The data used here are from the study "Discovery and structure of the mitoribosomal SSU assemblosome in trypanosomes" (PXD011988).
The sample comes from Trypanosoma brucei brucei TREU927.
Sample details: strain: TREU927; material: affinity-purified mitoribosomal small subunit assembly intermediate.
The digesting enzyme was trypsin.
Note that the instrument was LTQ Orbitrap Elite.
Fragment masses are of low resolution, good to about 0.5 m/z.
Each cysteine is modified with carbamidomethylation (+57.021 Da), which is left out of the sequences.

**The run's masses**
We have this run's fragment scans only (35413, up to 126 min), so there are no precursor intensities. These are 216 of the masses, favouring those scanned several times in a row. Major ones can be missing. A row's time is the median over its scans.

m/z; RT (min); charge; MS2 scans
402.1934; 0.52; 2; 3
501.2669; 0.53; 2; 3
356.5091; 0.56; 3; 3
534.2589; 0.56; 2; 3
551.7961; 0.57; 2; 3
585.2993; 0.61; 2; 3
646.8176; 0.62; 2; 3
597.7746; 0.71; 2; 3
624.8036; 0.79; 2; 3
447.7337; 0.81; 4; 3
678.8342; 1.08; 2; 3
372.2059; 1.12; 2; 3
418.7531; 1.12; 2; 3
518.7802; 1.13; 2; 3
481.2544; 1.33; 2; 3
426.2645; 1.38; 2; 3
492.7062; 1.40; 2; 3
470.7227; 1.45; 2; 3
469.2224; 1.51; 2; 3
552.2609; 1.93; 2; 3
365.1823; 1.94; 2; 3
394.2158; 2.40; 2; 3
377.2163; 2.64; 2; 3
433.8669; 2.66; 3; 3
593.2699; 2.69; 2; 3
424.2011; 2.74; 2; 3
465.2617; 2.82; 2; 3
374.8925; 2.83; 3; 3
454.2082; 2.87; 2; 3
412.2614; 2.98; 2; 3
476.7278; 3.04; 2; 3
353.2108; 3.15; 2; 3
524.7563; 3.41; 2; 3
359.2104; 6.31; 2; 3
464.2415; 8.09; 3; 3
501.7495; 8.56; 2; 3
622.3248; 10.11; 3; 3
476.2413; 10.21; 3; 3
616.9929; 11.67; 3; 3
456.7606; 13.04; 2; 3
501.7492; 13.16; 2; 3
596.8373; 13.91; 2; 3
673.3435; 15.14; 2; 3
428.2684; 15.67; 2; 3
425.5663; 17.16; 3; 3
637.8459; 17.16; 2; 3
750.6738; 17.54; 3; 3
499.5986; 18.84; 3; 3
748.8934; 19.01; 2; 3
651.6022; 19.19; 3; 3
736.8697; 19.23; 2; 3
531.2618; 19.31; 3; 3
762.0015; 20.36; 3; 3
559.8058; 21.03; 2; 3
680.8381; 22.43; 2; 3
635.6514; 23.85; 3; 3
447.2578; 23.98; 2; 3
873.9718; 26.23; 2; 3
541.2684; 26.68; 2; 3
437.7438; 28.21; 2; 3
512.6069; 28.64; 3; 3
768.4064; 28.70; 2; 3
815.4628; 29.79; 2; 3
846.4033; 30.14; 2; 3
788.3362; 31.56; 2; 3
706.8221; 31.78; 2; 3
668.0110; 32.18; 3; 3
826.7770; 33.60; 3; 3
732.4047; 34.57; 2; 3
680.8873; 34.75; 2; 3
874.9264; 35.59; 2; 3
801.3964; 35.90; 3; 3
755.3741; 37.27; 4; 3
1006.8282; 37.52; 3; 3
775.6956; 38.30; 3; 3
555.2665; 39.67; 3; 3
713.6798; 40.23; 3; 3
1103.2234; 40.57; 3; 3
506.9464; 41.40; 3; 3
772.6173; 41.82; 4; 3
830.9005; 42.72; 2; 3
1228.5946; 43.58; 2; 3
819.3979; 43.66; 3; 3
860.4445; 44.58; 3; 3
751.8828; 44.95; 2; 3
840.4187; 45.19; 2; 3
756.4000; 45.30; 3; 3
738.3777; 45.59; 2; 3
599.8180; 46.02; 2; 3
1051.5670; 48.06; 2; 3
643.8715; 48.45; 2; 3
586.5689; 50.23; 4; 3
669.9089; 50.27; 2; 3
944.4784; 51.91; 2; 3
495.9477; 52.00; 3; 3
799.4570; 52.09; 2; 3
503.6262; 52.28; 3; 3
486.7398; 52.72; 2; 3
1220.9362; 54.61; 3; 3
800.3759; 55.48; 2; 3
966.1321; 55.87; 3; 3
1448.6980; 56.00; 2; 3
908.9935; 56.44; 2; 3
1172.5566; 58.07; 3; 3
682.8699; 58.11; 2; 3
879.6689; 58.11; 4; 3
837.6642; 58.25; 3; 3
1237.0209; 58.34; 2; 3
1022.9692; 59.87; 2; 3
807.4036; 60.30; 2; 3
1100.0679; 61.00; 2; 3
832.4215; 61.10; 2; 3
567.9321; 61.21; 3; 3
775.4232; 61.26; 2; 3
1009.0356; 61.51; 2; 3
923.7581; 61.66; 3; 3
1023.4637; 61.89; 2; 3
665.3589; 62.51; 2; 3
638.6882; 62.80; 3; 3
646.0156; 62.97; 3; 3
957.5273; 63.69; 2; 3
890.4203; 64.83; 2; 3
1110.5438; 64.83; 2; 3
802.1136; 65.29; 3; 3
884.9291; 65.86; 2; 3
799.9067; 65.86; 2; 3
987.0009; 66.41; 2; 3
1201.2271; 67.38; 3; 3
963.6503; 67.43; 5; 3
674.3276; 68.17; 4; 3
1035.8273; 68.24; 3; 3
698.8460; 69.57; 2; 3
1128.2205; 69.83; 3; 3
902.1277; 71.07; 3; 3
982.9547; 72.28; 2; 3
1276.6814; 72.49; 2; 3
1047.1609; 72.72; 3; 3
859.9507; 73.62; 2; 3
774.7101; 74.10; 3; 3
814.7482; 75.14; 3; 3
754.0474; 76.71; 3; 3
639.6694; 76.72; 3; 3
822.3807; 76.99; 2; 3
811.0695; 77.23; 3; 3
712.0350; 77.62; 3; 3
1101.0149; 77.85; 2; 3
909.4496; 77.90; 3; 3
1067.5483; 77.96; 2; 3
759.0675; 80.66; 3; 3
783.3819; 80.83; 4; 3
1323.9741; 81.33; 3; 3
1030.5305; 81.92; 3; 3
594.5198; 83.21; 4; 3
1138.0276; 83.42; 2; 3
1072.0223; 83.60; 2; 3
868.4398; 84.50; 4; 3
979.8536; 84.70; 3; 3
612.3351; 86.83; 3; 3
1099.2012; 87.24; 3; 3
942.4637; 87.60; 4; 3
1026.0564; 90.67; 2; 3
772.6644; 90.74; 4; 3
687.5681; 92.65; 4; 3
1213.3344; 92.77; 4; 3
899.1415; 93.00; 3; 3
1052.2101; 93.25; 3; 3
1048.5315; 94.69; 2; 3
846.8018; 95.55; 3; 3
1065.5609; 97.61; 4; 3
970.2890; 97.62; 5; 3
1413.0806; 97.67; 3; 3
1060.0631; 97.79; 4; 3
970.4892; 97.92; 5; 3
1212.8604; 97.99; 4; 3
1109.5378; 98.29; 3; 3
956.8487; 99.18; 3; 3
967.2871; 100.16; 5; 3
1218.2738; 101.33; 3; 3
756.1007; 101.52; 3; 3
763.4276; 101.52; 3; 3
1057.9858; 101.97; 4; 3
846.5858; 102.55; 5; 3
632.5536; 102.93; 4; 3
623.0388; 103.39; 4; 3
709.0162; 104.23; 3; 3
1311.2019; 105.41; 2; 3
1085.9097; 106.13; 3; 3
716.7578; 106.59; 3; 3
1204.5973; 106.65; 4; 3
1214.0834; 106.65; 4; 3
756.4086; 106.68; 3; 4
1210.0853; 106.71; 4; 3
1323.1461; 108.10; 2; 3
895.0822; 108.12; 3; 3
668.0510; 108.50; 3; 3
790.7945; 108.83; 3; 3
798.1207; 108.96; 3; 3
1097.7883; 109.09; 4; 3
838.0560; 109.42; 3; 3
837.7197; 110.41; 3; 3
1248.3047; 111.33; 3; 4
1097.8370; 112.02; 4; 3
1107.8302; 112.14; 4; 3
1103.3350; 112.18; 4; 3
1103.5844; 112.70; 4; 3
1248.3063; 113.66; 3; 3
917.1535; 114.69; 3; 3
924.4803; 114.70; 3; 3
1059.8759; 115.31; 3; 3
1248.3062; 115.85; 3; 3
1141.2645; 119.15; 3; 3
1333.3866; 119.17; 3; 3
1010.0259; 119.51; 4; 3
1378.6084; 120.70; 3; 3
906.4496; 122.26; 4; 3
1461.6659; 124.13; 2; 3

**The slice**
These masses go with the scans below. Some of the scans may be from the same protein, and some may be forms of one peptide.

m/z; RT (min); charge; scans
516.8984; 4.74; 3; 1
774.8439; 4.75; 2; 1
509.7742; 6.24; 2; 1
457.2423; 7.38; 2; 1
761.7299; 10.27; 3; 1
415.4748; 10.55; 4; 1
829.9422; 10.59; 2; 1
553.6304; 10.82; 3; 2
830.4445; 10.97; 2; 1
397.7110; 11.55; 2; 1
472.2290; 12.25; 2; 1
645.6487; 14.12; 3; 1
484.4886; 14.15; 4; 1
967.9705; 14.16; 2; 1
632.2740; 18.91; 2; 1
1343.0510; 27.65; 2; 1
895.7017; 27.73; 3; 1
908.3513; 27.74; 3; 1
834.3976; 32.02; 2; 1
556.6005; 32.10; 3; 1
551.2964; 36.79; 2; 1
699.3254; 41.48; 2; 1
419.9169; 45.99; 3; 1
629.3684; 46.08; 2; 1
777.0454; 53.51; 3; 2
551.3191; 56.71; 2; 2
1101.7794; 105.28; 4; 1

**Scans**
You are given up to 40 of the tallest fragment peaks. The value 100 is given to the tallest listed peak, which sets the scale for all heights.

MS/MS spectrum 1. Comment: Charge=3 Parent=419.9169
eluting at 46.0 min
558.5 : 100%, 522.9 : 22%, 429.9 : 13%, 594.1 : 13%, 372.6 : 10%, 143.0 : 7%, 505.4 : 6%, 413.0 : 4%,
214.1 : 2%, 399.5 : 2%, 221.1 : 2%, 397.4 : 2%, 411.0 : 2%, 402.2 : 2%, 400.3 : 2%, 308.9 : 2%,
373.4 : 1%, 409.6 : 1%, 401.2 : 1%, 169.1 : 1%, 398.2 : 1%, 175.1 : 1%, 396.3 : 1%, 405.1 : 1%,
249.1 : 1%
Match: AAAWIELLSKR (confidence 99%)
Peaks accounted for:
m/z 143.0: b(2)
m/z 214.1: b(3)
m/z 372.6: y(9)+++
m/z 429.9: y(7)++
m/z 522.9: y(8)++
m/z 558.5: y(9)++
m/z 594.1: y(10)++

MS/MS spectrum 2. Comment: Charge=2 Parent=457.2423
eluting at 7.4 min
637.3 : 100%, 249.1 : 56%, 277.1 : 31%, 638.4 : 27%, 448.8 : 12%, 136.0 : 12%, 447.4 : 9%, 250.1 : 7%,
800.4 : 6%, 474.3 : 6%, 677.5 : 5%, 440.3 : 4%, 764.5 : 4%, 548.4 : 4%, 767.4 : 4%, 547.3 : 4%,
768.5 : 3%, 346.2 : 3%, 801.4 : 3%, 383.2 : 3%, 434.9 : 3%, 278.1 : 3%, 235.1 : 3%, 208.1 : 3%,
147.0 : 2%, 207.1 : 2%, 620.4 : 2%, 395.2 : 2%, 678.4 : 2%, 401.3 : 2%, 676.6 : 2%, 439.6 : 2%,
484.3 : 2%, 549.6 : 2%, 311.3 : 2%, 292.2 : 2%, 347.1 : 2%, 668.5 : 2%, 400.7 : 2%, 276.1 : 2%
Match: LYYQAQK (confidence 99%)
Peaks accounted for:
m/z 136.0: imm(Y)
m/z 147.0: y(1)
m/z 249.1: a(2)
m/z 277.1: b(2)
m/z 346.2: y(3)
m/z 440.3: b(3)
m/z 474.3: y(4)
m/z 637.3: y(5)
m/z 638.4: y(5) isotope
m/z 767.4: b(6)
m/z 800.4: y(6)
m/z 801.4: y(6) isotope

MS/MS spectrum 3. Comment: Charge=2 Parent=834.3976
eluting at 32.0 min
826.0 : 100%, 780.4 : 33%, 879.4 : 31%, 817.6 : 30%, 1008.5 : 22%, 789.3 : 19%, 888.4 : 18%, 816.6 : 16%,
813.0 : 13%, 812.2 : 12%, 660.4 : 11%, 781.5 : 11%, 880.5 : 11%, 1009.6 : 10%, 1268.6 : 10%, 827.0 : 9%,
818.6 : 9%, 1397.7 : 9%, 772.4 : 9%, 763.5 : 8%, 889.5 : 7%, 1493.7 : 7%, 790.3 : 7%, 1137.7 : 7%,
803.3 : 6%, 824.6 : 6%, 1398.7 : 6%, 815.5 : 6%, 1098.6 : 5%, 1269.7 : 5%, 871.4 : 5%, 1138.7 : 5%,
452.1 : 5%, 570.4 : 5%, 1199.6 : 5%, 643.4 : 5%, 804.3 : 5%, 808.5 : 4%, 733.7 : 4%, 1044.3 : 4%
Match: NREMEEVPLTYMR (confidence 99%)
Peaks accounted for:
m/z 570.4: y(4)
m/z 643.4: b(5)-NH3
m/z 660.4: b(5)
m/z 763.5: y(6)-NH3
m/z 772.4: b(6)-NH3
m/z 780.4: y(6)
m/z 781.5: y(6) isotope
m/z 789.3: b(6)
m/z 790.3: b(6) isotope
m/z 871.4: b(7)-NH3
m/z 879.4: y(7)
m/z 880.5: y(7) isotope
m/z 888.4: b(7)
m/z 889.5: b(7) isotope
m/z 1008.5: y(8)
m/z 1009.6: y(8) isotope
m/z 1098.6: b(9)
m/z 1137.7: y(9)
m/z 1138.7: y(9) isotope
m/z 1199.6: b(10)
m/z 1268.6: y(10)
m/z 1269.7: y(10) isotope
m/z 1397.7: y(11)
m/z 1398.7: y(11) isotope
m/z 1493.7: b(12)

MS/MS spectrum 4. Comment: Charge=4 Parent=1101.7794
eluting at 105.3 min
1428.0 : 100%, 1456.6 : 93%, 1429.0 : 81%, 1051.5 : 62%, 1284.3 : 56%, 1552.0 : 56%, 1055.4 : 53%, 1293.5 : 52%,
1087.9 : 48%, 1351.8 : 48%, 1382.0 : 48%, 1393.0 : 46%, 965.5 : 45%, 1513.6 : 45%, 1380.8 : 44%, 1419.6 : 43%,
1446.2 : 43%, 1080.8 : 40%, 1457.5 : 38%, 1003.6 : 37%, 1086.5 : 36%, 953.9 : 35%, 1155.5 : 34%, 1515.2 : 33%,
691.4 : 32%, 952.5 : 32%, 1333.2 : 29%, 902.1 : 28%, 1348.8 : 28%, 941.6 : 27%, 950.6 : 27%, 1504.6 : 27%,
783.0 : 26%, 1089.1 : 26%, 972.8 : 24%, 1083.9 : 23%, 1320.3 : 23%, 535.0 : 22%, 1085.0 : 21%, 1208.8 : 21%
Match: EGSAPWSILGPLTAIGPTAEDTMVWLQQHYGDVDVM[+15.9949]SIM[+15.9949]R (confidence 30%); or EGSAPWSILGPLTAIGPTAEDTM[+15.9949]VWLQQHYGDVDVM[+15.9949]SIMR (confidence 15%); or EGSAPWSILGPLTAIGPTAEDTM[+15.9949]VWLQQHYGDVDVMSIM[+15.9949]R (confidence 10%)
Peaks accounted for, assuming the first:
m/z 941.6: b(9)
m/z 952.5: y(24)+++
m/z 1155.5: y(31)+++
m/z 1208.8: b(12)
m/z 1293.5: y(21)++
m/z 1380.8: b(14)
m/z 1428.0: y(24)++
m/z 1456.6: y(25)++

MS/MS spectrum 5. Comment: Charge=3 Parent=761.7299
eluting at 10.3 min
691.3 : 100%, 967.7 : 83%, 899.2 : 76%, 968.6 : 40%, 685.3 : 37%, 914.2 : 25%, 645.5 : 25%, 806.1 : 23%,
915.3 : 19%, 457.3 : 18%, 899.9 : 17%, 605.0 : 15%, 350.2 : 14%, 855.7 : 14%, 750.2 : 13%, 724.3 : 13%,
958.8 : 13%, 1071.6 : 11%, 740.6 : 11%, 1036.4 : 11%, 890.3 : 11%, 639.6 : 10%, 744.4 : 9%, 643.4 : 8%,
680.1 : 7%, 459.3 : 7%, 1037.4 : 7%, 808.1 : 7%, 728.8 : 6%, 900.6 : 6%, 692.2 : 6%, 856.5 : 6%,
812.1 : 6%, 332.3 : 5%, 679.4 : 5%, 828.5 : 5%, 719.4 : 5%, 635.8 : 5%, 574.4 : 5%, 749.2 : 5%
Match: IVHHSVMSALHGVSGKGEPANR (confidence 99%)
Peaks accounted for:
m/z 332.3: b(3)-H2O
m/z 350.2: b(3)
m/z 457.3: y(4)
m/z 574.4: b(5)
m/z 605.0: y(12)++
m/z 643.4: y(6)
m/z 645.5: y(19)+++
m/z 685.3: b(13)++
m/z 691.3: y(20)+++
m/z 719.4: b(14)-H2O++
m/z 724.3: y(21)+++
m/z 740.6: y(15)++
m/z 806.1: y(16)++
m/z 812.1: b(16)-H2O++
m/z 828.5: y(8)
m/z 855.7: y(17)++
m/z 899.2: y(18)++
m/z 914.2: b(18)++
m/z 967.7: y(19)++
m/z 1036.4: y(20)++
m/z 1071.6: y(11)

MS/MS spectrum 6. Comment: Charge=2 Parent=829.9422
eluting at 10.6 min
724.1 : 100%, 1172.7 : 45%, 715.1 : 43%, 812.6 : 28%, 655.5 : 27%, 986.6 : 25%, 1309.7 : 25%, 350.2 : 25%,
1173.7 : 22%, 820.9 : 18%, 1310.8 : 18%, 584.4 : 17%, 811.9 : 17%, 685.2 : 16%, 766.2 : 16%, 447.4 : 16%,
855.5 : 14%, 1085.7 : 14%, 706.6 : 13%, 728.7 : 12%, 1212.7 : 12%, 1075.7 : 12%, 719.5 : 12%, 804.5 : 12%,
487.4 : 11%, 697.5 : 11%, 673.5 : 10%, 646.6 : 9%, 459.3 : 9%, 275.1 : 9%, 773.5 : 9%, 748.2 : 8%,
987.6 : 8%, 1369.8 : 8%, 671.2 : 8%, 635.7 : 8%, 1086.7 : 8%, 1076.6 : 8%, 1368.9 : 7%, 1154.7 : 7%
Against scan 5, this peptide measures about 624.30 Da lighter. Shared peaks include scan 5's b(3) and b(13)++. Moved by the same mass, divided by the ion's charge: scan 5's y(11) to 447.4 (y(5) here), y(20)++ to 724.1 (y(14)++ here).
Match: IVHHSVMSALHGVSGK (confidence 99%)
Peaks accounted for:
m/z 350.2: b(3)
m/z 447.4: y(5)
m/z 459.3: a(4)
m/z 487.4: b(4)
m/z 584.4: y(6)
m/z 635.7: b(12)++
m/z 646.6: y(13)-H2O++
m/z 655.5: b(6)-H2O or y(13)++
m/z 673.5: b(6)
m/z 685.2: b(13)++
m/z 697.5: y(7)
m/z 715.1: y(14)-H2O++
m/z 724.1: y(14)++
m/z 728.7: b(14)++
m/z 773.5: y(15)++
m/z 804.5: b(7)
m/z 820.9: precursor-H2O++
m/z 855.5: y(9)
m/z 986.6: y(10)
m/z 987.6: y(10) isotope
m/z 1075.7: b(10)
m/z 1076.6: b(10) isotope
m/z 1085.7: y(11)
m/z 1086.7: y(11) isotope
m/z 1154.7: y(12)-H2O
m/z 1172.7: y(12)
m/z 1173.7: y(12) isotope
m/z 1212.7: b(11)
m/z 1309.7: y(13)
m/z 1310.8: y(13) isotope
m/z 1368.9: b(13)

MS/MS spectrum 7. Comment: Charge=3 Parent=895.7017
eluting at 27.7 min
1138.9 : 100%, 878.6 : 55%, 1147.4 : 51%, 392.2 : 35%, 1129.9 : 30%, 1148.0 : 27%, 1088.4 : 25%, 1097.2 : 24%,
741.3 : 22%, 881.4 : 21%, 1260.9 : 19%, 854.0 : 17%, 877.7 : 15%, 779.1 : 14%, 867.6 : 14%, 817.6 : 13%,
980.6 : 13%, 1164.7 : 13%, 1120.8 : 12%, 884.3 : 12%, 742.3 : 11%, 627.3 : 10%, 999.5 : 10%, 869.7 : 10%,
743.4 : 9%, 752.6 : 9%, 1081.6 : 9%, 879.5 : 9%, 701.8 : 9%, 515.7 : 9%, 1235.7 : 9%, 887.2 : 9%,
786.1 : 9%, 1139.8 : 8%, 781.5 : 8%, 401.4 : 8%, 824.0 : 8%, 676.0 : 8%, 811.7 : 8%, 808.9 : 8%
Match: SNDSHSNTGVASGTSACTDGAGSATPEF (confidence 90%)
Peaks accounted for:
m/z 392.2: y(3)
m/z 701.8: b(15)++
m/z 817.6: b(17)++
m/z 980.6: b(21)-H2O++
m/z 999.5: b(10)
m/z 1097.2: b(24)++
m/z 1138.9: b(25)-H2O++ or b(25)-NH3++
m/z 1147.4: b(25)++
m/z 1260.9: b(27)++

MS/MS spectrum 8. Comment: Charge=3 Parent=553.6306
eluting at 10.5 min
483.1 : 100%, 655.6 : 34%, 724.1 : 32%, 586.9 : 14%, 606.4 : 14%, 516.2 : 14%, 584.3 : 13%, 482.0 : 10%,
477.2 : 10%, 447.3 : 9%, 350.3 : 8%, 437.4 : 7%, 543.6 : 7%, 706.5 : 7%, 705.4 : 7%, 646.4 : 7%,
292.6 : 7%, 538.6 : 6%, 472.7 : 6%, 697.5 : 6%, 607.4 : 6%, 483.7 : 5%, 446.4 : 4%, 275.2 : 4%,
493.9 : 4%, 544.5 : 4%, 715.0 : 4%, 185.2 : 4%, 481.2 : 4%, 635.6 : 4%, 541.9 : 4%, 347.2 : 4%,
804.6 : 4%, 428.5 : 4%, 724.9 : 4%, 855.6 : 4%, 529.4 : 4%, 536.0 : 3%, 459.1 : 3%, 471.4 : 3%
Same neutral mass as scan 6, in a different charge state and at about the same time. The peaks in common include scan 6's b(3), b(7), b(12)++, y(5), y(6), y(7), y(9) and y(14)++.
Match: IVHHSVMSALHGVSGK (confidence 99%)
Peaks accounted for:
m/z 185.2: a(2)
m/z 350.3: b(3)
m/z 428.5: y(9)++
m/z 446.4: b(8)++
m/z 447.3: y(5)
m/z 477.2: y(14)-H2O+++
m/z 482.0: b(9)++
m/z 483.1: y(14)+++
m/z 493.9: y(10)++
m/z 516.2: y(15)+++
m/z 538.6: b(10)++
m/z 543.6: y(11)++
m/z 584.3: y(6)
m/z 586.9: y(12)++
m/z 635.6: b(12)++
m/z 655.6: y(13)++
m/z 697.5: y(7)
m/z 724.1: y(14)++
m/z 804.6: b(7)
m/z 855.6: y(9)

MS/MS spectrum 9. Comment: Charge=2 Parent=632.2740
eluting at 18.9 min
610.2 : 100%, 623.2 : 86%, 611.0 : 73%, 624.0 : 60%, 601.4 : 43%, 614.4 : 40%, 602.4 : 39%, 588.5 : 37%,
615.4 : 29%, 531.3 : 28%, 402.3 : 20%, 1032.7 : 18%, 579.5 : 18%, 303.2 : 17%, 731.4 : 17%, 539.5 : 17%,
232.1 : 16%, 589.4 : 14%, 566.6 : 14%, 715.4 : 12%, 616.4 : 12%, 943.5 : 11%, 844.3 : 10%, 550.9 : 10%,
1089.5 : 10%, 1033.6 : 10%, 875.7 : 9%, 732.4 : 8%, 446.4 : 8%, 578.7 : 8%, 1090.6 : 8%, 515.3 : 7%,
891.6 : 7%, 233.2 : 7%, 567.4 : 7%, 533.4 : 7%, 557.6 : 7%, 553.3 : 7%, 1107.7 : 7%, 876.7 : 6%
Match: EGWCEAEVQR (confidence 99%)
Peaks accounted for:
m/z 303.2: y(2)
m/z 402.3: y(3)
m/z 446.4: y(7)++
m/z 515.3: b(4)-H2O
m/z 531.3: y(4)
m/z 539.5: y(8)++
m/z 602.4: y(5)
m/z 623.2: precursor-H2O++
m/z 715.4: b(6)-H2O
m/z 731.4: y(6)
m/z 732.4: y(6) isotope
m/z 844.3: b(7)-H2O
m/z 891.6: y(7)
m/z 1089.5: b(9)
m/z 1090.6: b(9) isotope

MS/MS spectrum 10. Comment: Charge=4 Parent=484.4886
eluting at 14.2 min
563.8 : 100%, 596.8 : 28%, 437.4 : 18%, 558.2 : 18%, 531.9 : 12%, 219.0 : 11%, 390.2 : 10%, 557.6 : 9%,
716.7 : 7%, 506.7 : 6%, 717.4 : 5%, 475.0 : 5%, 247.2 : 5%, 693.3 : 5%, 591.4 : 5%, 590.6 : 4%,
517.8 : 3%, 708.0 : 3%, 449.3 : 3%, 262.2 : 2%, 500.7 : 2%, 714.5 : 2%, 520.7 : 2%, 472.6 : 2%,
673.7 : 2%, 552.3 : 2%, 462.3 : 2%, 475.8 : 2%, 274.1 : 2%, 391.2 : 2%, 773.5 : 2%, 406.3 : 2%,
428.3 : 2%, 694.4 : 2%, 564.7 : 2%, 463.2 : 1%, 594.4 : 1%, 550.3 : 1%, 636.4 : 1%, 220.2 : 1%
Match: FVEETYRHPGESLQSR (confidence 99%)
Peaks accounted for:
m/z 219.0: a(2)
m/z 247.2: b(2)
m/z 262.2: y(2)
m/z 390.2: y(3)
m/z 391.2: y(3) isotope
m/z 437.4: y(8)++
m/z 531.9: b(8)++
m/z 563.8: y(14)+++
m/z 596.8: y(15)+++
m/z 673.7: b(11)++

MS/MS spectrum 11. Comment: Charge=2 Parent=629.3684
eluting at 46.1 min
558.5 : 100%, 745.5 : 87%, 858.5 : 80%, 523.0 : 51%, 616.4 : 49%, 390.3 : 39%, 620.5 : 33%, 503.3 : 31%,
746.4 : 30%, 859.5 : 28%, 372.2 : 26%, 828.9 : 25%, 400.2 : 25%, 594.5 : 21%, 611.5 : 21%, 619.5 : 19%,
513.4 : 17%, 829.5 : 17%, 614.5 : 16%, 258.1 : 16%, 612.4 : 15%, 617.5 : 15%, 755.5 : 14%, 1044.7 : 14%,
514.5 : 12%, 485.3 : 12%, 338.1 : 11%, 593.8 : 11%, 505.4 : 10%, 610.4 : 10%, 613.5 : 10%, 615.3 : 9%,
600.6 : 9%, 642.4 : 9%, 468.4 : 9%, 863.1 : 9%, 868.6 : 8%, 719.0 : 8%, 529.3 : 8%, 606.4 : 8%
Match: AAAWIELLSKR (confidence 99%)
Peaks accounted for:
m/z 372.2: a(4)
m/z 390.3: y(3)
m/z 400.2: b(4)
m/z 503.3: y(4)
m/z 513.4: b(5)
m/z 523.0: y(8)++
m/z 558.5: y(9)++
m/z 616.4: y(5)
m/z 617.5: y(5) isotope
m/z 620.5: precursor-H2O++
m/z 642.4: b(6)
m/z 745.5: y(6)
m/z 746.4: y(6) isotope
m/z 755.5: b(7)
m/z 858.5: y(7)
m/z 859.5: y(7) isotope
m/z 868.6: b(8)
m/z 1044.7: y(8)

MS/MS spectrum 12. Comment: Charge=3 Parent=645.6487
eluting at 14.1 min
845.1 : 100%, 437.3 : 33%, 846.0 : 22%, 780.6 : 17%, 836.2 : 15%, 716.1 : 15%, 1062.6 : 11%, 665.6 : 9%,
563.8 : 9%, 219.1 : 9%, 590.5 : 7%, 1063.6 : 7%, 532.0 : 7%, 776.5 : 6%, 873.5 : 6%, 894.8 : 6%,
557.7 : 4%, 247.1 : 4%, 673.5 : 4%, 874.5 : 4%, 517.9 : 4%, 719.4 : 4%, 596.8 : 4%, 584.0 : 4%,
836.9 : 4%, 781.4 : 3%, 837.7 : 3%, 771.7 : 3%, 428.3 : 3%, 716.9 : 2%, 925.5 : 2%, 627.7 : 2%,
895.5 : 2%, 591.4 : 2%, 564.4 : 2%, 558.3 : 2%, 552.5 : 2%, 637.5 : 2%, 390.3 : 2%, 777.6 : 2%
Same neutral mass as scan 10, at another charge and at about the same time. Shared peaks include scan 10's b(2), b(8)++, b(11)++, y(3), y(8)++ and y(14)+++.
Match: FVEETYRHPGESLQSR (confidence 99%)
Peaks accounted for:
m/z 219.1: a(2)
m/z 247.1: b(2)
m/z 390.3: y(3)
m/z 428.3: y(8)-H2O++
m/z 437.3: y(8)++
m/z 532.0: b(8)++
m/z 563.8: y(14)+++
m/z 584.0: y(10)++
m/z 590.5: y(5)
m/z 591.4: y(5) isotope
m/z 665.6: y(11)++
m/z 673.5: b(11)++
m/z 716.1: y(12)++
m/z 719.4: y(6)
m/z 776.5: y(7)
m/z 777.6: y(7) isotope
m/z 780.6: y(13)++
m/z 836.2: y(14)-H2O++
m/z 845.1: y(14)++
m/z 873.5: y(8)
m/z 925.5: b(7)
m/z 1062.6: b(8)
m/z 1063.6: b(8) isotope

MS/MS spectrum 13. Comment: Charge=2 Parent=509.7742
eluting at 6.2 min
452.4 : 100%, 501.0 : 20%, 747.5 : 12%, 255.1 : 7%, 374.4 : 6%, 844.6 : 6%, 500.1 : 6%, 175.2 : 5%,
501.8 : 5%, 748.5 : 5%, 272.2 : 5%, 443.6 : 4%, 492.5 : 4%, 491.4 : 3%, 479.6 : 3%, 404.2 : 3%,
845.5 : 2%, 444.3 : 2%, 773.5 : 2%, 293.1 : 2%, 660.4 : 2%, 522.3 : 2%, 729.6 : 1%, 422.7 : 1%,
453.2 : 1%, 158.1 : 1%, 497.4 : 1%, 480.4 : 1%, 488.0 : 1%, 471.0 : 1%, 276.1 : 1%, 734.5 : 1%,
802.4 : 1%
Match: DRPQYLAR (confidence 99%)
Peaks accounted for:
m/z 175.2: y(1)
m/z 255.1: b(2)-NH3
m/z 272.2: b(2)
m/z 374.4: y(6)++
m/z 452.4: y(7)++
m/z 501.0: precursor-H2O++
m/z 747.5: y(6)
m/z 748.5: y(6) isotope
m/z 773.5: b(6)
m/z 844.6: b(7)
m/z 845.5: b(7) isotope

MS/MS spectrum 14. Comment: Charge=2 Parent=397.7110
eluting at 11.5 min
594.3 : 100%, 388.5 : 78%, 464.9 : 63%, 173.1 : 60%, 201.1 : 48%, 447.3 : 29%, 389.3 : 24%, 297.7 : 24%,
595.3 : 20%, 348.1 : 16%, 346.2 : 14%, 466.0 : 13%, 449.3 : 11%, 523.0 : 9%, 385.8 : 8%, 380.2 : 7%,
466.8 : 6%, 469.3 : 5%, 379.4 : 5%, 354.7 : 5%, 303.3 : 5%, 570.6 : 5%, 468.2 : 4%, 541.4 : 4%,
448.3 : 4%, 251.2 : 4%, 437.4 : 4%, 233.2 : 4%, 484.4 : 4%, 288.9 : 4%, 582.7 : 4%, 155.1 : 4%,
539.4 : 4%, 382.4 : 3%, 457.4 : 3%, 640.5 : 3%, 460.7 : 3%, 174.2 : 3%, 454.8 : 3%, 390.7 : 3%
Match: SLFTGNR (confidence 98%)
Peaks accounted for:
m/z 173.1: a(2)
m/z 201.1: b(2)
m/z 297.7: y(5)++
m/z 346.2: y(3)
m/z 348.1: b(3)
m/z 388.5: precursor-H2O++
m/z 447.3: y(4)
m/z 448.3: y(4) isotope
m/z 449.3: b(4)
m/z 594.3: y(5)
m/z 595.3: y(5) isotope

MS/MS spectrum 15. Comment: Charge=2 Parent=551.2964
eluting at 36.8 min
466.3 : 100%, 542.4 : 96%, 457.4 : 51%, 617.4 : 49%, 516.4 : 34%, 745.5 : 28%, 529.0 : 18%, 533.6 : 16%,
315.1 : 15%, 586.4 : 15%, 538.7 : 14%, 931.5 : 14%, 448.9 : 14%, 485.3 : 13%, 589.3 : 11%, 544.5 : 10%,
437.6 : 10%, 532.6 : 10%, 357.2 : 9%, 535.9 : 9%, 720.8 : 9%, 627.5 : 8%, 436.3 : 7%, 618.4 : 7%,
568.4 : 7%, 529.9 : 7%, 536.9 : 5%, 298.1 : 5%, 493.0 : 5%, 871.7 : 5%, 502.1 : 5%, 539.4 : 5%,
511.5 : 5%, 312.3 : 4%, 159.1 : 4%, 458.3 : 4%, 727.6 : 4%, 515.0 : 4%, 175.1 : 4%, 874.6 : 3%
Match: VAWQTPLMR (confidence 99%)
Peaks accounted for:
m/z 159.1: imm(W)
m/z 175.1: y(1)
m/z 357.2: b(3)
m/z 457.4: y(7)-H2O++
m/z 466.3: y(7)++
m/z 485.3: b(4)
m/z 502.1: y(8)++
m/z 516.4: y(4)
m/z 542.4: precursor-H2O++
m/z 568.4: b(5)-H2O
m/z 586.4: b(5)
m/z 617.4: y(5)
m/z 618.4: y(5) isotope
m/z 745.5: y(6)
m/z 931.5: y(7)

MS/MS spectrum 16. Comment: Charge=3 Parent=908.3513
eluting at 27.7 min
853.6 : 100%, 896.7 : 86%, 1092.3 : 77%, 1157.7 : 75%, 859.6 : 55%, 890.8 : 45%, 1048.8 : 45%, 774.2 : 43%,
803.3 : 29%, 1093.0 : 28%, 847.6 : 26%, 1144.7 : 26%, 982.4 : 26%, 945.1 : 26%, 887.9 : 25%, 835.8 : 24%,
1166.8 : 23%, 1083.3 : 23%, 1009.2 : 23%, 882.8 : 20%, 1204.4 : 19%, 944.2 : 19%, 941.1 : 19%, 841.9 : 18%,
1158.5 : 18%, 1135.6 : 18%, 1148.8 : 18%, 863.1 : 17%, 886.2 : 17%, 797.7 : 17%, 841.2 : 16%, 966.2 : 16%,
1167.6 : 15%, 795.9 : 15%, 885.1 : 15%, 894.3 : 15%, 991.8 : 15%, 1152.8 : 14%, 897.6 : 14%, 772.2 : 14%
Match: SNDSHSNTGVASGTSACTDGAGSATPEF with a calcium ion in place of two protons (+37.947 Da) (unlocalised) (confidence 35%)
Peaks accounted for:
m/z 944.2: b(19)++
m/z 1157.7: b(12) or b(25)-H2O++

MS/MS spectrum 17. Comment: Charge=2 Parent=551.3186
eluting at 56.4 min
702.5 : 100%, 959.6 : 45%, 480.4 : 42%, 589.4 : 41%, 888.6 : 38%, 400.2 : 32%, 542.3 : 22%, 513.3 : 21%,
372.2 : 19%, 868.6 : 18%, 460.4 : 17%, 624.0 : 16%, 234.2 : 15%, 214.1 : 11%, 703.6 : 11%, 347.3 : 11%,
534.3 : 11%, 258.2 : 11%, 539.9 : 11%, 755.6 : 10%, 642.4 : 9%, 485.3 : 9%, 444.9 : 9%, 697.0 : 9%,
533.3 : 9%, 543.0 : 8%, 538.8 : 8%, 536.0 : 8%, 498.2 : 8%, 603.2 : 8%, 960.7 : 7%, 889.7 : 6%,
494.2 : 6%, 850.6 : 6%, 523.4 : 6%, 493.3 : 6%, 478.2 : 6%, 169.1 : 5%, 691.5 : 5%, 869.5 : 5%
Against scan 11, the neutral mass is about 156.10 Da lighter. The peaks in common include scan 11's b(4), b(5), b(6), b(7) and b(8). Moved by the same mass: scan 11's y(3) to 234.2 (y(2) here), y(4) to 347.3 (y(3) here), y(5) to 460.4 (y(4) here), y(6) to 589.4 (y(5) here), y(7) to 702.5 (y(6) here).
Match: AAAWIELLSK (confidence 99%)
Peaks accounted for:
m/z 214.1: b(3)
m/z 234.2: y(2)
m/z 347.3: y(3)
m/z 372.2: a(4)
m/z 400.2: b(4)
m/z 444.9: y(7)++
m/z 460.4: y(4)
m/z 480.4: y(8)++
m/z 513.3: b(5)
m/z 542.3: precursor-H2O++
m/z 589.4: y(5)
m/z 642.4: b(6)
m/z 702.5: y(6)
m/z 703.6: y(6) isotope
m/z 755.6: b(7)
m/z 850.6: b(8)-H2O
m/z 868.6: b(8)
m/z 869.5: b(8) isotope
m/z 888.6: y(7)
m/z 889.7: y(7) isotope
m/z 959.6: y(8)
m/z 960.7: y(8) isotope

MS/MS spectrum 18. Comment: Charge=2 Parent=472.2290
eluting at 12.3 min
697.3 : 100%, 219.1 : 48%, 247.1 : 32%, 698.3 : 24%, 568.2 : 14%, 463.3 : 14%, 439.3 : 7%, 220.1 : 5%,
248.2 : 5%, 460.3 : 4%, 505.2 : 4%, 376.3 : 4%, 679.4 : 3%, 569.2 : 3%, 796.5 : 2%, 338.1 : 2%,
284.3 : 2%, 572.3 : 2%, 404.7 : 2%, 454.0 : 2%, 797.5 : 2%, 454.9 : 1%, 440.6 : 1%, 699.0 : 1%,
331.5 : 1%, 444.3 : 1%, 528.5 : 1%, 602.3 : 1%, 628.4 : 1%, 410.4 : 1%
Match: FVEETYR (confidence 99%)
Peaks accounted for:
m/z 219.1: a(2)
m/z 247.1: b(2)
m/z 338.1: y(2)
m/z 376.3: b(3)
m/z 439.3: y(3)
m/z 463.3: precursor-H2O++
m/z 505.2: b(4)
m/z 568.2: y(4)
m/z 569.2: y(4) isotope
m/z 679.4: y(5)-H2O
m/z 697.3: y(5)
m/z 698.3: y(5) isotope
m/z 796.5: y(6)

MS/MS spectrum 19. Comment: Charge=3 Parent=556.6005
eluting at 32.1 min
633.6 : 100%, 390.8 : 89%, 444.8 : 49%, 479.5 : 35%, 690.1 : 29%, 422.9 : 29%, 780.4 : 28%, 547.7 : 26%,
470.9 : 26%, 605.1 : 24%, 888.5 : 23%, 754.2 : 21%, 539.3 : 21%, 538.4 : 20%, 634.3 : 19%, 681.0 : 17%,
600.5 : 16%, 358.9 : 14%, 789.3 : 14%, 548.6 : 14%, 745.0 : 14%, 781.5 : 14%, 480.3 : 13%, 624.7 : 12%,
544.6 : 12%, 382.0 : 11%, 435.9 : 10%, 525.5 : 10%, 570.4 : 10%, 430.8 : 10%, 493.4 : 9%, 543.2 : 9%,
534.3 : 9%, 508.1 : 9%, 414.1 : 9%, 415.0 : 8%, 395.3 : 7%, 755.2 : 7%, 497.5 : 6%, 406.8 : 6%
Same neutral mass as scan 3, in a different charge state and at about the same time. Recurring here: that scan's b(6), b(7), y(4) and y(6).
Match: NREMEEVPLTYMR (confidence 98%)
Peaks accounted for:
m/z 390.8: y(6)++
m/z 395.3: b(6)++
m/z 444.8: b(7)++
m/z 493.4: b(8)++
m/z 570.4: y(4)
m/z 600.5: b(10)++
m/z 780.4: y(6)
m/z 781.5: y(6) isotope
m/z 789.3: b(6)
m/z 888.5: b(7)

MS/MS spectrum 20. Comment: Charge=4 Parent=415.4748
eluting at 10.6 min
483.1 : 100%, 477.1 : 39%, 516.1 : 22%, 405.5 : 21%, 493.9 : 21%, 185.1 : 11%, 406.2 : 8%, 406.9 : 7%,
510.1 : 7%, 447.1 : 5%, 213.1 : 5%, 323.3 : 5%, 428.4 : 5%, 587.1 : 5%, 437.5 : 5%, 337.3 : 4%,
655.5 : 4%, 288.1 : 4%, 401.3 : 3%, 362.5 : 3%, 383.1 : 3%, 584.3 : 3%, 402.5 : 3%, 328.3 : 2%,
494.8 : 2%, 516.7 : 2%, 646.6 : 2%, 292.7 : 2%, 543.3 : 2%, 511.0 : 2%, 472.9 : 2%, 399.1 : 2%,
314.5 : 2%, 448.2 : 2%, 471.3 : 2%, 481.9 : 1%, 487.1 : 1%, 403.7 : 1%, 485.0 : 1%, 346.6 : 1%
Same neutral mass as scan 8, at another charge and at about the same time. The peaks in common include scan 8's y(5), y(6), y(9)++, y(10)++, y(14)+++ and y(15)+++.
Match: IVHHSVMSALHGVSGK (confidence 99%)
Peaks accounted for:
m/z 185.1: a(2)
m/z 213.1: b(2)
m/z 337.3: b(6)++
m/z 428.4: y(9)++
m/z 447.1: y(5)
m/z 448.2: y(5) isotope
m/z 477.1: y(14)-H2O+++
m/z 483.1: y(14)+++
m/z 493.9: y(10)++
m/z 516.1: y(15)+++
m/z 584.3: y(6)

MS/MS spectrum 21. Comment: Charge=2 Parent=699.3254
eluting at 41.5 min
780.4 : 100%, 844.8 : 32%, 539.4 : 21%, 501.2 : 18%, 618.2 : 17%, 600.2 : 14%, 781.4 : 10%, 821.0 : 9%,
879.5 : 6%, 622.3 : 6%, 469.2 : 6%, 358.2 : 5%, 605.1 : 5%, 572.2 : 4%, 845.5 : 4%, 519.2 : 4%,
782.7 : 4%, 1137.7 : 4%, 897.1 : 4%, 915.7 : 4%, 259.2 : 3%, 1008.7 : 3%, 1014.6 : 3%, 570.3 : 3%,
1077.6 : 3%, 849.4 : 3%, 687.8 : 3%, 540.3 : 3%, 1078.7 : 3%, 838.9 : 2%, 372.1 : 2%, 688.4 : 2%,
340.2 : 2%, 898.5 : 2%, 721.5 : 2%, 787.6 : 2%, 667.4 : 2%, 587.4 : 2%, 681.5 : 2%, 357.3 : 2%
Compared with scan 19, this peptide measures about 270.14 Da lighter. The peaks in common include that scan's y(4) and y(6). Shifted by that mass: that scan's b(6) to 519.2 (b(4) here), b(7) to 618.2 (b(5) here).
Match: EMEEVPLTYMR (confidence 99%)
Peaks accounted for:
m/z 372.1: b(3)-H2O
m/z 469.2: y(3)
m/z 501.2: b(4)-H2O
m/z 519.2: b(4)
m/z 570.3: y(4)
m/z 600.2: b(5)-H2O
m/z 618.2: b(5)
m/z 780.4: y(6)
m/z 781.4: y(6) isotope
m/z 879.5: y(7)
m/z 1008.7: y(8)
m/z 1137.7: y(9)

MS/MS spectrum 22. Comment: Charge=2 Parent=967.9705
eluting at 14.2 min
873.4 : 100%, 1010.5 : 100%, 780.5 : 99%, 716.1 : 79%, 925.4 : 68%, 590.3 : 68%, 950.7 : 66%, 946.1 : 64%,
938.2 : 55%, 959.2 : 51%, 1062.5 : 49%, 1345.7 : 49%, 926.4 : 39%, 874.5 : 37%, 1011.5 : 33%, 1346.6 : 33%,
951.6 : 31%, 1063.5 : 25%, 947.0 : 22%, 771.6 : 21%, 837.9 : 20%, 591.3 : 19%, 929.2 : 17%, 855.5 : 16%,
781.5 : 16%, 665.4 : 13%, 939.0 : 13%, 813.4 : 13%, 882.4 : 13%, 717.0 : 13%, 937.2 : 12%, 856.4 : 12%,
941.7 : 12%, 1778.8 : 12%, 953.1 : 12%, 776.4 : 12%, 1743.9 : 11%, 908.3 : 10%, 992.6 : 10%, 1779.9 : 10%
The same neutral mass as scan 12, at another charge and at about the same time. Recurring here: scan 12's b(7), b(8), y(5), y(7), y(8), y(11)++, y(12)++ and y(13)++.
Match: FVEETYRHPGESLQSR (confidence 99%)
Peaks accounted for:
m/z 590.3: y(5)
m/z 591.3: y(5) isotope
m/z 665.4: y(11)++
m/z 716.1: y(12)++
m/z 771.6: y(13)-H2O++
m/z 776.4: y(7)
m/z 780.5: y(13)++
m/z 855.5: y(8)-H2O
m/z 873.4: y(8)
m/z 874.5: y(8) isotope
m/z 908.3: b(7)-NH3
m/z 925.4: b(7)
m/z 926.4: b(7) isotope
m/z 959.2: precursor-H2O++
m/z 992.6: y(9)-H2O
m/z 1010.5: y(9)
m/z 1011.5: y(9) isotope
m/z 1062.5: b(8)
m/z 1063.5: b(8) isotope
m/z 1345.7: b(11)
m/z 1346.6: b(11) isotope
m/z 1743.9: b(15)-NH3

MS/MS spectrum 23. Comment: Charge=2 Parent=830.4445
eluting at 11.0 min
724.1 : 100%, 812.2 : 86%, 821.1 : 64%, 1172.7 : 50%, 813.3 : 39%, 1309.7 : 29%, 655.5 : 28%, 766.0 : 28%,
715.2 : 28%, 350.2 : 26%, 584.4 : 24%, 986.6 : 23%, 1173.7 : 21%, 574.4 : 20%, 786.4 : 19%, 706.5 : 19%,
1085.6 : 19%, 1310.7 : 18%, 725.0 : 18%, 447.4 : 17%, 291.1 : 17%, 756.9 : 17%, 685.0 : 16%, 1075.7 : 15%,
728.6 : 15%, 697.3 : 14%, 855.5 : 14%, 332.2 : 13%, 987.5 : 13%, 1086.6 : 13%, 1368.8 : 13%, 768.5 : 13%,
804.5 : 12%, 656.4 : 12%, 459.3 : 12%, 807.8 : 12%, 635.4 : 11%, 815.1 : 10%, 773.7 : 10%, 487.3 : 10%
Match: IVHHSVMSALHGVSGK isolated at M+1 (confidence 99%)
Peaks accounted for:
m/z 291.1: y(3)
m/z 332.2: b(3)-H2O
m/z 350.2: b(3)
m/z 447.4: y(5)
m/z 459.3: a(4)
m/z 487.3: b(4)
m/z 574.4: b(5)
m/z 584.4: y(6)
m/z 635.4: b(12)++
m/z 655.5: b(6)-H2O
m/z 656.4: b(6)-H2O isotope
m/z 685.0: b(13)++
m/z 697.3: y(7)
m/z 724.1: y(14)++
m/z 728.6: b(14)++
m/z 768.5: y(8)
m/z 773.7: y(15)++
m/z 786.4: b(7)-H2O
m/z 804.5: b(7)
m/z 821.1: precursor-H2O++
m/z 855.5: y(9)
m/z 986.6: y(10)
m/z 987.5: y(10) isotope
m/z 1075.7: b(10)
m/z 1085.6: y(11)
m/z 1086.6: y(11) isotope
m/z 1172.7: y(12)
m/z 1173.7: y(12) isotope
m/z 1309.7: y(13)
m/z 1310.7: y(13) isotope
m/z 1368.8: b(13)

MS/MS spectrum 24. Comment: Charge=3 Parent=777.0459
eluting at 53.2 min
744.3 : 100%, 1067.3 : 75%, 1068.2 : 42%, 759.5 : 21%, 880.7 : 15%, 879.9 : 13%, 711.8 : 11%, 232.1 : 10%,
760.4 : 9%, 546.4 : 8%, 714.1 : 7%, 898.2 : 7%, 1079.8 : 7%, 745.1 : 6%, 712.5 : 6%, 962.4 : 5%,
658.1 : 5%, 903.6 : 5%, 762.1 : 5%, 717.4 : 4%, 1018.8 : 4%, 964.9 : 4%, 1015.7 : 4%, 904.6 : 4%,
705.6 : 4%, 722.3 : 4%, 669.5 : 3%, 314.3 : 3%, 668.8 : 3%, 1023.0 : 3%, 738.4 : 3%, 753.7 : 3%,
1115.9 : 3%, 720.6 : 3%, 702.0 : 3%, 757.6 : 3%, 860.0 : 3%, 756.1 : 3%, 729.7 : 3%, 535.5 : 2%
Match: unknown

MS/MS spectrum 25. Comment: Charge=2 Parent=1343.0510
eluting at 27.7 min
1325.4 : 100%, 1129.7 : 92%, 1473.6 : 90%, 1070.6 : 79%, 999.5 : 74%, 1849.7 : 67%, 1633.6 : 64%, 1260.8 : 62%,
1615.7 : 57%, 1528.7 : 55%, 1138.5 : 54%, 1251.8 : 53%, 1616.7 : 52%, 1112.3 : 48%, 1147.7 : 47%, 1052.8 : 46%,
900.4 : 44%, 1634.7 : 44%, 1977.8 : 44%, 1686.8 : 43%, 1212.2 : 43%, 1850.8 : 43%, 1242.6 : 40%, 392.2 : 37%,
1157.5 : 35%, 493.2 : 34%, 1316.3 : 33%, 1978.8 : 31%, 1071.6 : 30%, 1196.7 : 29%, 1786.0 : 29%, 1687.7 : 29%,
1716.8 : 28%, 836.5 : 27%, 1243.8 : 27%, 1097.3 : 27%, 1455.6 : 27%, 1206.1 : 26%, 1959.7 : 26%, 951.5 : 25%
Same neutral mass as scan 7, at another charge and at about the same time. Recurring here: that scan's b(10), b(24)++, b(25)++, b(27)++ and y(3).
Match: SNDSHSNTGVASGTSACTDGAGSATPEF (confidence 90%)
Peaks accounted for:
m/z 392.2: y(3)
m/z 493.2: y(4)
m/z 836.5: y(9)
m/z 900.4: b(9)
m/z 951.5: y(10)
m/z 999.5: b(10)
m/z 1070.6: b(11)
m/z 1071.6: b(11) isotope
m/z 1097.3: b(24)++
m/z 1147.7: b(25)++
m/z 1157.5: b(12)
m/z 1196.7: b(13)-H2O
m/z 1212.2: y(12)
m/z 1242.6: y(26)++
m/z 1260.8: b(27)++
m/z 1455.6: b(16)-H2O
m/z 1473.6: b(16)
m/z 1528.7: y(16)
m/z 1615.7: y(17)
m/z 1616.7: y(17) isotope
m/z 1633.6: b(17)
m/z 1634.7: b(17) isotope
m/z 1686.8: y(18)
m/z 1687.7: y(18) isotope
m/z 1716.8: b(18)-H2O
m/z 1786.0: y(19)
m/z 1849.7: b(19)
m/z 1850.8: b(19) isotope
m/z 1959.7: b(21)-H2O
m/z 1977.8: b(21)
m/z 1978.8: b(21) isotope

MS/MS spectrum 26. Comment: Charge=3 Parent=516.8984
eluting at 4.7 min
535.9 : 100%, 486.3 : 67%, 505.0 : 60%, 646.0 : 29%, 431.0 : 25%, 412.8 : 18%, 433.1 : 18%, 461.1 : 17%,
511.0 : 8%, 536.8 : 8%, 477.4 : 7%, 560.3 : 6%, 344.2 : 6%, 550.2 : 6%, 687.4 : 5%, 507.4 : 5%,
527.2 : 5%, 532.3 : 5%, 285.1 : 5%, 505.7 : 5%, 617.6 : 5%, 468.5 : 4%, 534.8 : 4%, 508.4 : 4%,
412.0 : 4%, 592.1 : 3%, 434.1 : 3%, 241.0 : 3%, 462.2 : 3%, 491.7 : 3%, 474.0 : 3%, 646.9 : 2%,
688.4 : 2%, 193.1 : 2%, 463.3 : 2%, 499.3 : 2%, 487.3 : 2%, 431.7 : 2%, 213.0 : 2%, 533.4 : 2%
Match: EEGYVFHHSNSSR (confidence 99%)
Peaks accounted for:
m/z 241.0: b(2)-H2O
m/z 344.2: y(6)++
m/z 412.8: y(7)++
m/z 431.0: y(11)+++
m/z 431.7: b(7)++
m/z 461.1: b(4)-H2O
m/z 462.2: b(4)-H2O isotope
m/z 486.3: y(8)++
m/z 511.0: precursor-H2O+++
m/z 532.3: y(5)-H2O
m/z 533.4: y(5)-H2O isotope
m/z 535.9: y(9)++
m/z 560.3: b(5)-H2O
m/z 646.0: y(11)++
m/z 687.4: y(6)
m/z 688.4: y(6) isotope

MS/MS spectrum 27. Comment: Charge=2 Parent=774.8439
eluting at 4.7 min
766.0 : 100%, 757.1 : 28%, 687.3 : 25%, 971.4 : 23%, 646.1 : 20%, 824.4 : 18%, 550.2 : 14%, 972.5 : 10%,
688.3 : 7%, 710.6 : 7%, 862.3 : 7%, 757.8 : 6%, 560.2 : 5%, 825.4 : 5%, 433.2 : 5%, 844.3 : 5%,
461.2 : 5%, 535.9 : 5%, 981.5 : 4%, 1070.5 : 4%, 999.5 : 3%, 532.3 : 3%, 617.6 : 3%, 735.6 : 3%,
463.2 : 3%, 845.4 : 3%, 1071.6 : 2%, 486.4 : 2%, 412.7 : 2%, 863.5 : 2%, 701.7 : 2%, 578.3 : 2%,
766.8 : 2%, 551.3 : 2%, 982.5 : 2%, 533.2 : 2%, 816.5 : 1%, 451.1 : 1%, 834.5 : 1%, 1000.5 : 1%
The same neutral mass as scan 26, at another charge and at about the same time. Shared peaks include that scan's y(6), y(7)++, y(8)++, y(9)++ and y(11)++.
Match: EEGYVFHHSNSSR (confidence 99%)
Peaks accounted for:
m/z 412.7: y(7)++
m/z 461.2: b(4)-H2O
m/z 463.2: y(4)
m/z 486.4: y(8)++
m/z 532.3: y(5)-H2O
m/z 535.9: y(9)++
m/z 550.2: y(5)
m/z 551.3: y(5) isotope
m/z 560.2: b(5)-H2O
m/z 646.1: y(11)++
m/z 687.3: y(6)
m/z 688.3: y(6) isotope
m/z 766.0: precursor-H2O++
m/z 824.4: y(7)
m/z 825.4: y(7) isotope
m/z 844.3: b(7)-H2O
m/z 862.3: b(7)
m/z 863.5: b(7) isotope
m/z 971.4: y(8)
m/z 972.5: y(8) isotope
m/z 981.5: b(8)-H2O
m/z 982.5: b(8)-H2O isotope
m/z 999.5: b(8)
m/z 1000.5: b(8) isotope
m/z 1070.5: y(9)
m/z 1071.6: y(9) isotope

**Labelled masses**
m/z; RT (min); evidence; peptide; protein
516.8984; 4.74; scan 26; EEGYVFHHSNSSR; Uncharacterized protein (Q38ET1)
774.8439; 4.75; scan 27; EEGYVFHHSNSSR; Uncharacterized protein (Q38ET1)
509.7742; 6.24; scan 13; DRPQYLAR; Uncharacterized protein (Q38ET1)
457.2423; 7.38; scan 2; LYYQAQK; Uncharacterized protein (Q38ET1)
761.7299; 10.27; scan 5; IVHHSVMSALHGVSGKGEPANR; Uncharacterized protein (Q38ET1)
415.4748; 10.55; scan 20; IVHHSVMSALHGVSGK; Uncharacterized protein (Q38ET1)
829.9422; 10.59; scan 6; IVHHSVMSALHGVSGK; Uncharacterized protein (Q38ET1)
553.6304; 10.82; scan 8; IVHHSVMSALHGVSGK; Uncharacterized protein (Q38ET1)
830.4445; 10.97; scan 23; IVHHSVMSALHGVSGK isolated at M+1; Uncharacterized protein (Q38ET1)
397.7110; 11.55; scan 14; SLFTGNR; Uncharacterized protein (Q38ET1)
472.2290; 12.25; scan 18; FVEETYR; Uncharacterized protein (Q38ET1)
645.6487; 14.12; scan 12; FVEETYRHPGESLQSR; Uncharacterized protein (Q38ET1)
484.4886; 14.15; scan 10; FVEETYRHPGESLQSR; Uncharacterized protein (Q38ET1)
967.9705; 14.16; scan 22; FVEETYRHPGESLQSR; Uncharacterized protein (Q38ET1)
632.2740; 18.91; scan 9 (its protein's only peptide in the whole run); EGWCEAEVQR; Uncharacterized protein (Q585A6) (rests on one peptide)
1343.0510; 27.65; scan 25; SNDSHSNTGVASGTSACTDGAGSATPEF; Uncharacterized protein (Q38ET1)
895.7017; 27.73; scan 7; SNDSHSNTGVASGTSACTDGAGSATPEF; Uncharacterized protein (Q38ET1)
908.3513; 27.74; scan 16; SNDSHSNTGVASGTSACTDGAGSATPEF plus a calcium ion in place of two protons (+37.947 Da), site not determined (only a guess); Uncharacterized protein (Q38ET1), if the peptide is right
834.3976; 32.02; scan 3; NREMEEVPLTYMR; Uncharacterized protein (Q38ET1)
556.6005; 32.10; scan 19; NREMEEVPLTYMR; Uncharacterized protein (Q38ET1)
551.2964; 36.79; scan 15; VAWQTPLMR; Uncharacterized protein (Q38ET1)
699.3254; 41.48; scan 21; EMEEVPLTYMR; Uncharacterized protein (Q38ET1)
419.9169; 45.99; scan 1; AAAWIELLSKR; Uncharacterized protein (Q38ET1)
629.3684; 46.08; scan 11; AAAWIELLSKR; Uncharacterized protein (Q38ET1)
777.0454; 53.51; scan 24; unassigned; -
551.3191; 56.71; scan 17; AAAWIELLSK; Uncharacterized protein (Q38ET1)
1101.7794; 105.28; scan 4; EGSAPWSILGPLTAIGPTAEDTMVWLQQHYGDVDVM[+15.9949]SIM[+15.9949]R (only a guess); Uncharacterized protein (Q38ET1), if the peptide is right

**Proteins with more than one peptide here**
- Scans 1, 2, 3, 5, 6, 7, 8, 10, 11, 12, 13, 14, 15, 17, 18, 19, 20, 21, 22, 23, 25, 26 and 27: 14 peptides of Uncharacterized protein (Tb09.160.4750, Q38ET1). These scans cover residues 471-502, 517-525, 536-564, 584-590 and 610-666 of its 666 residues. Scans 4 and 16 may belong here too.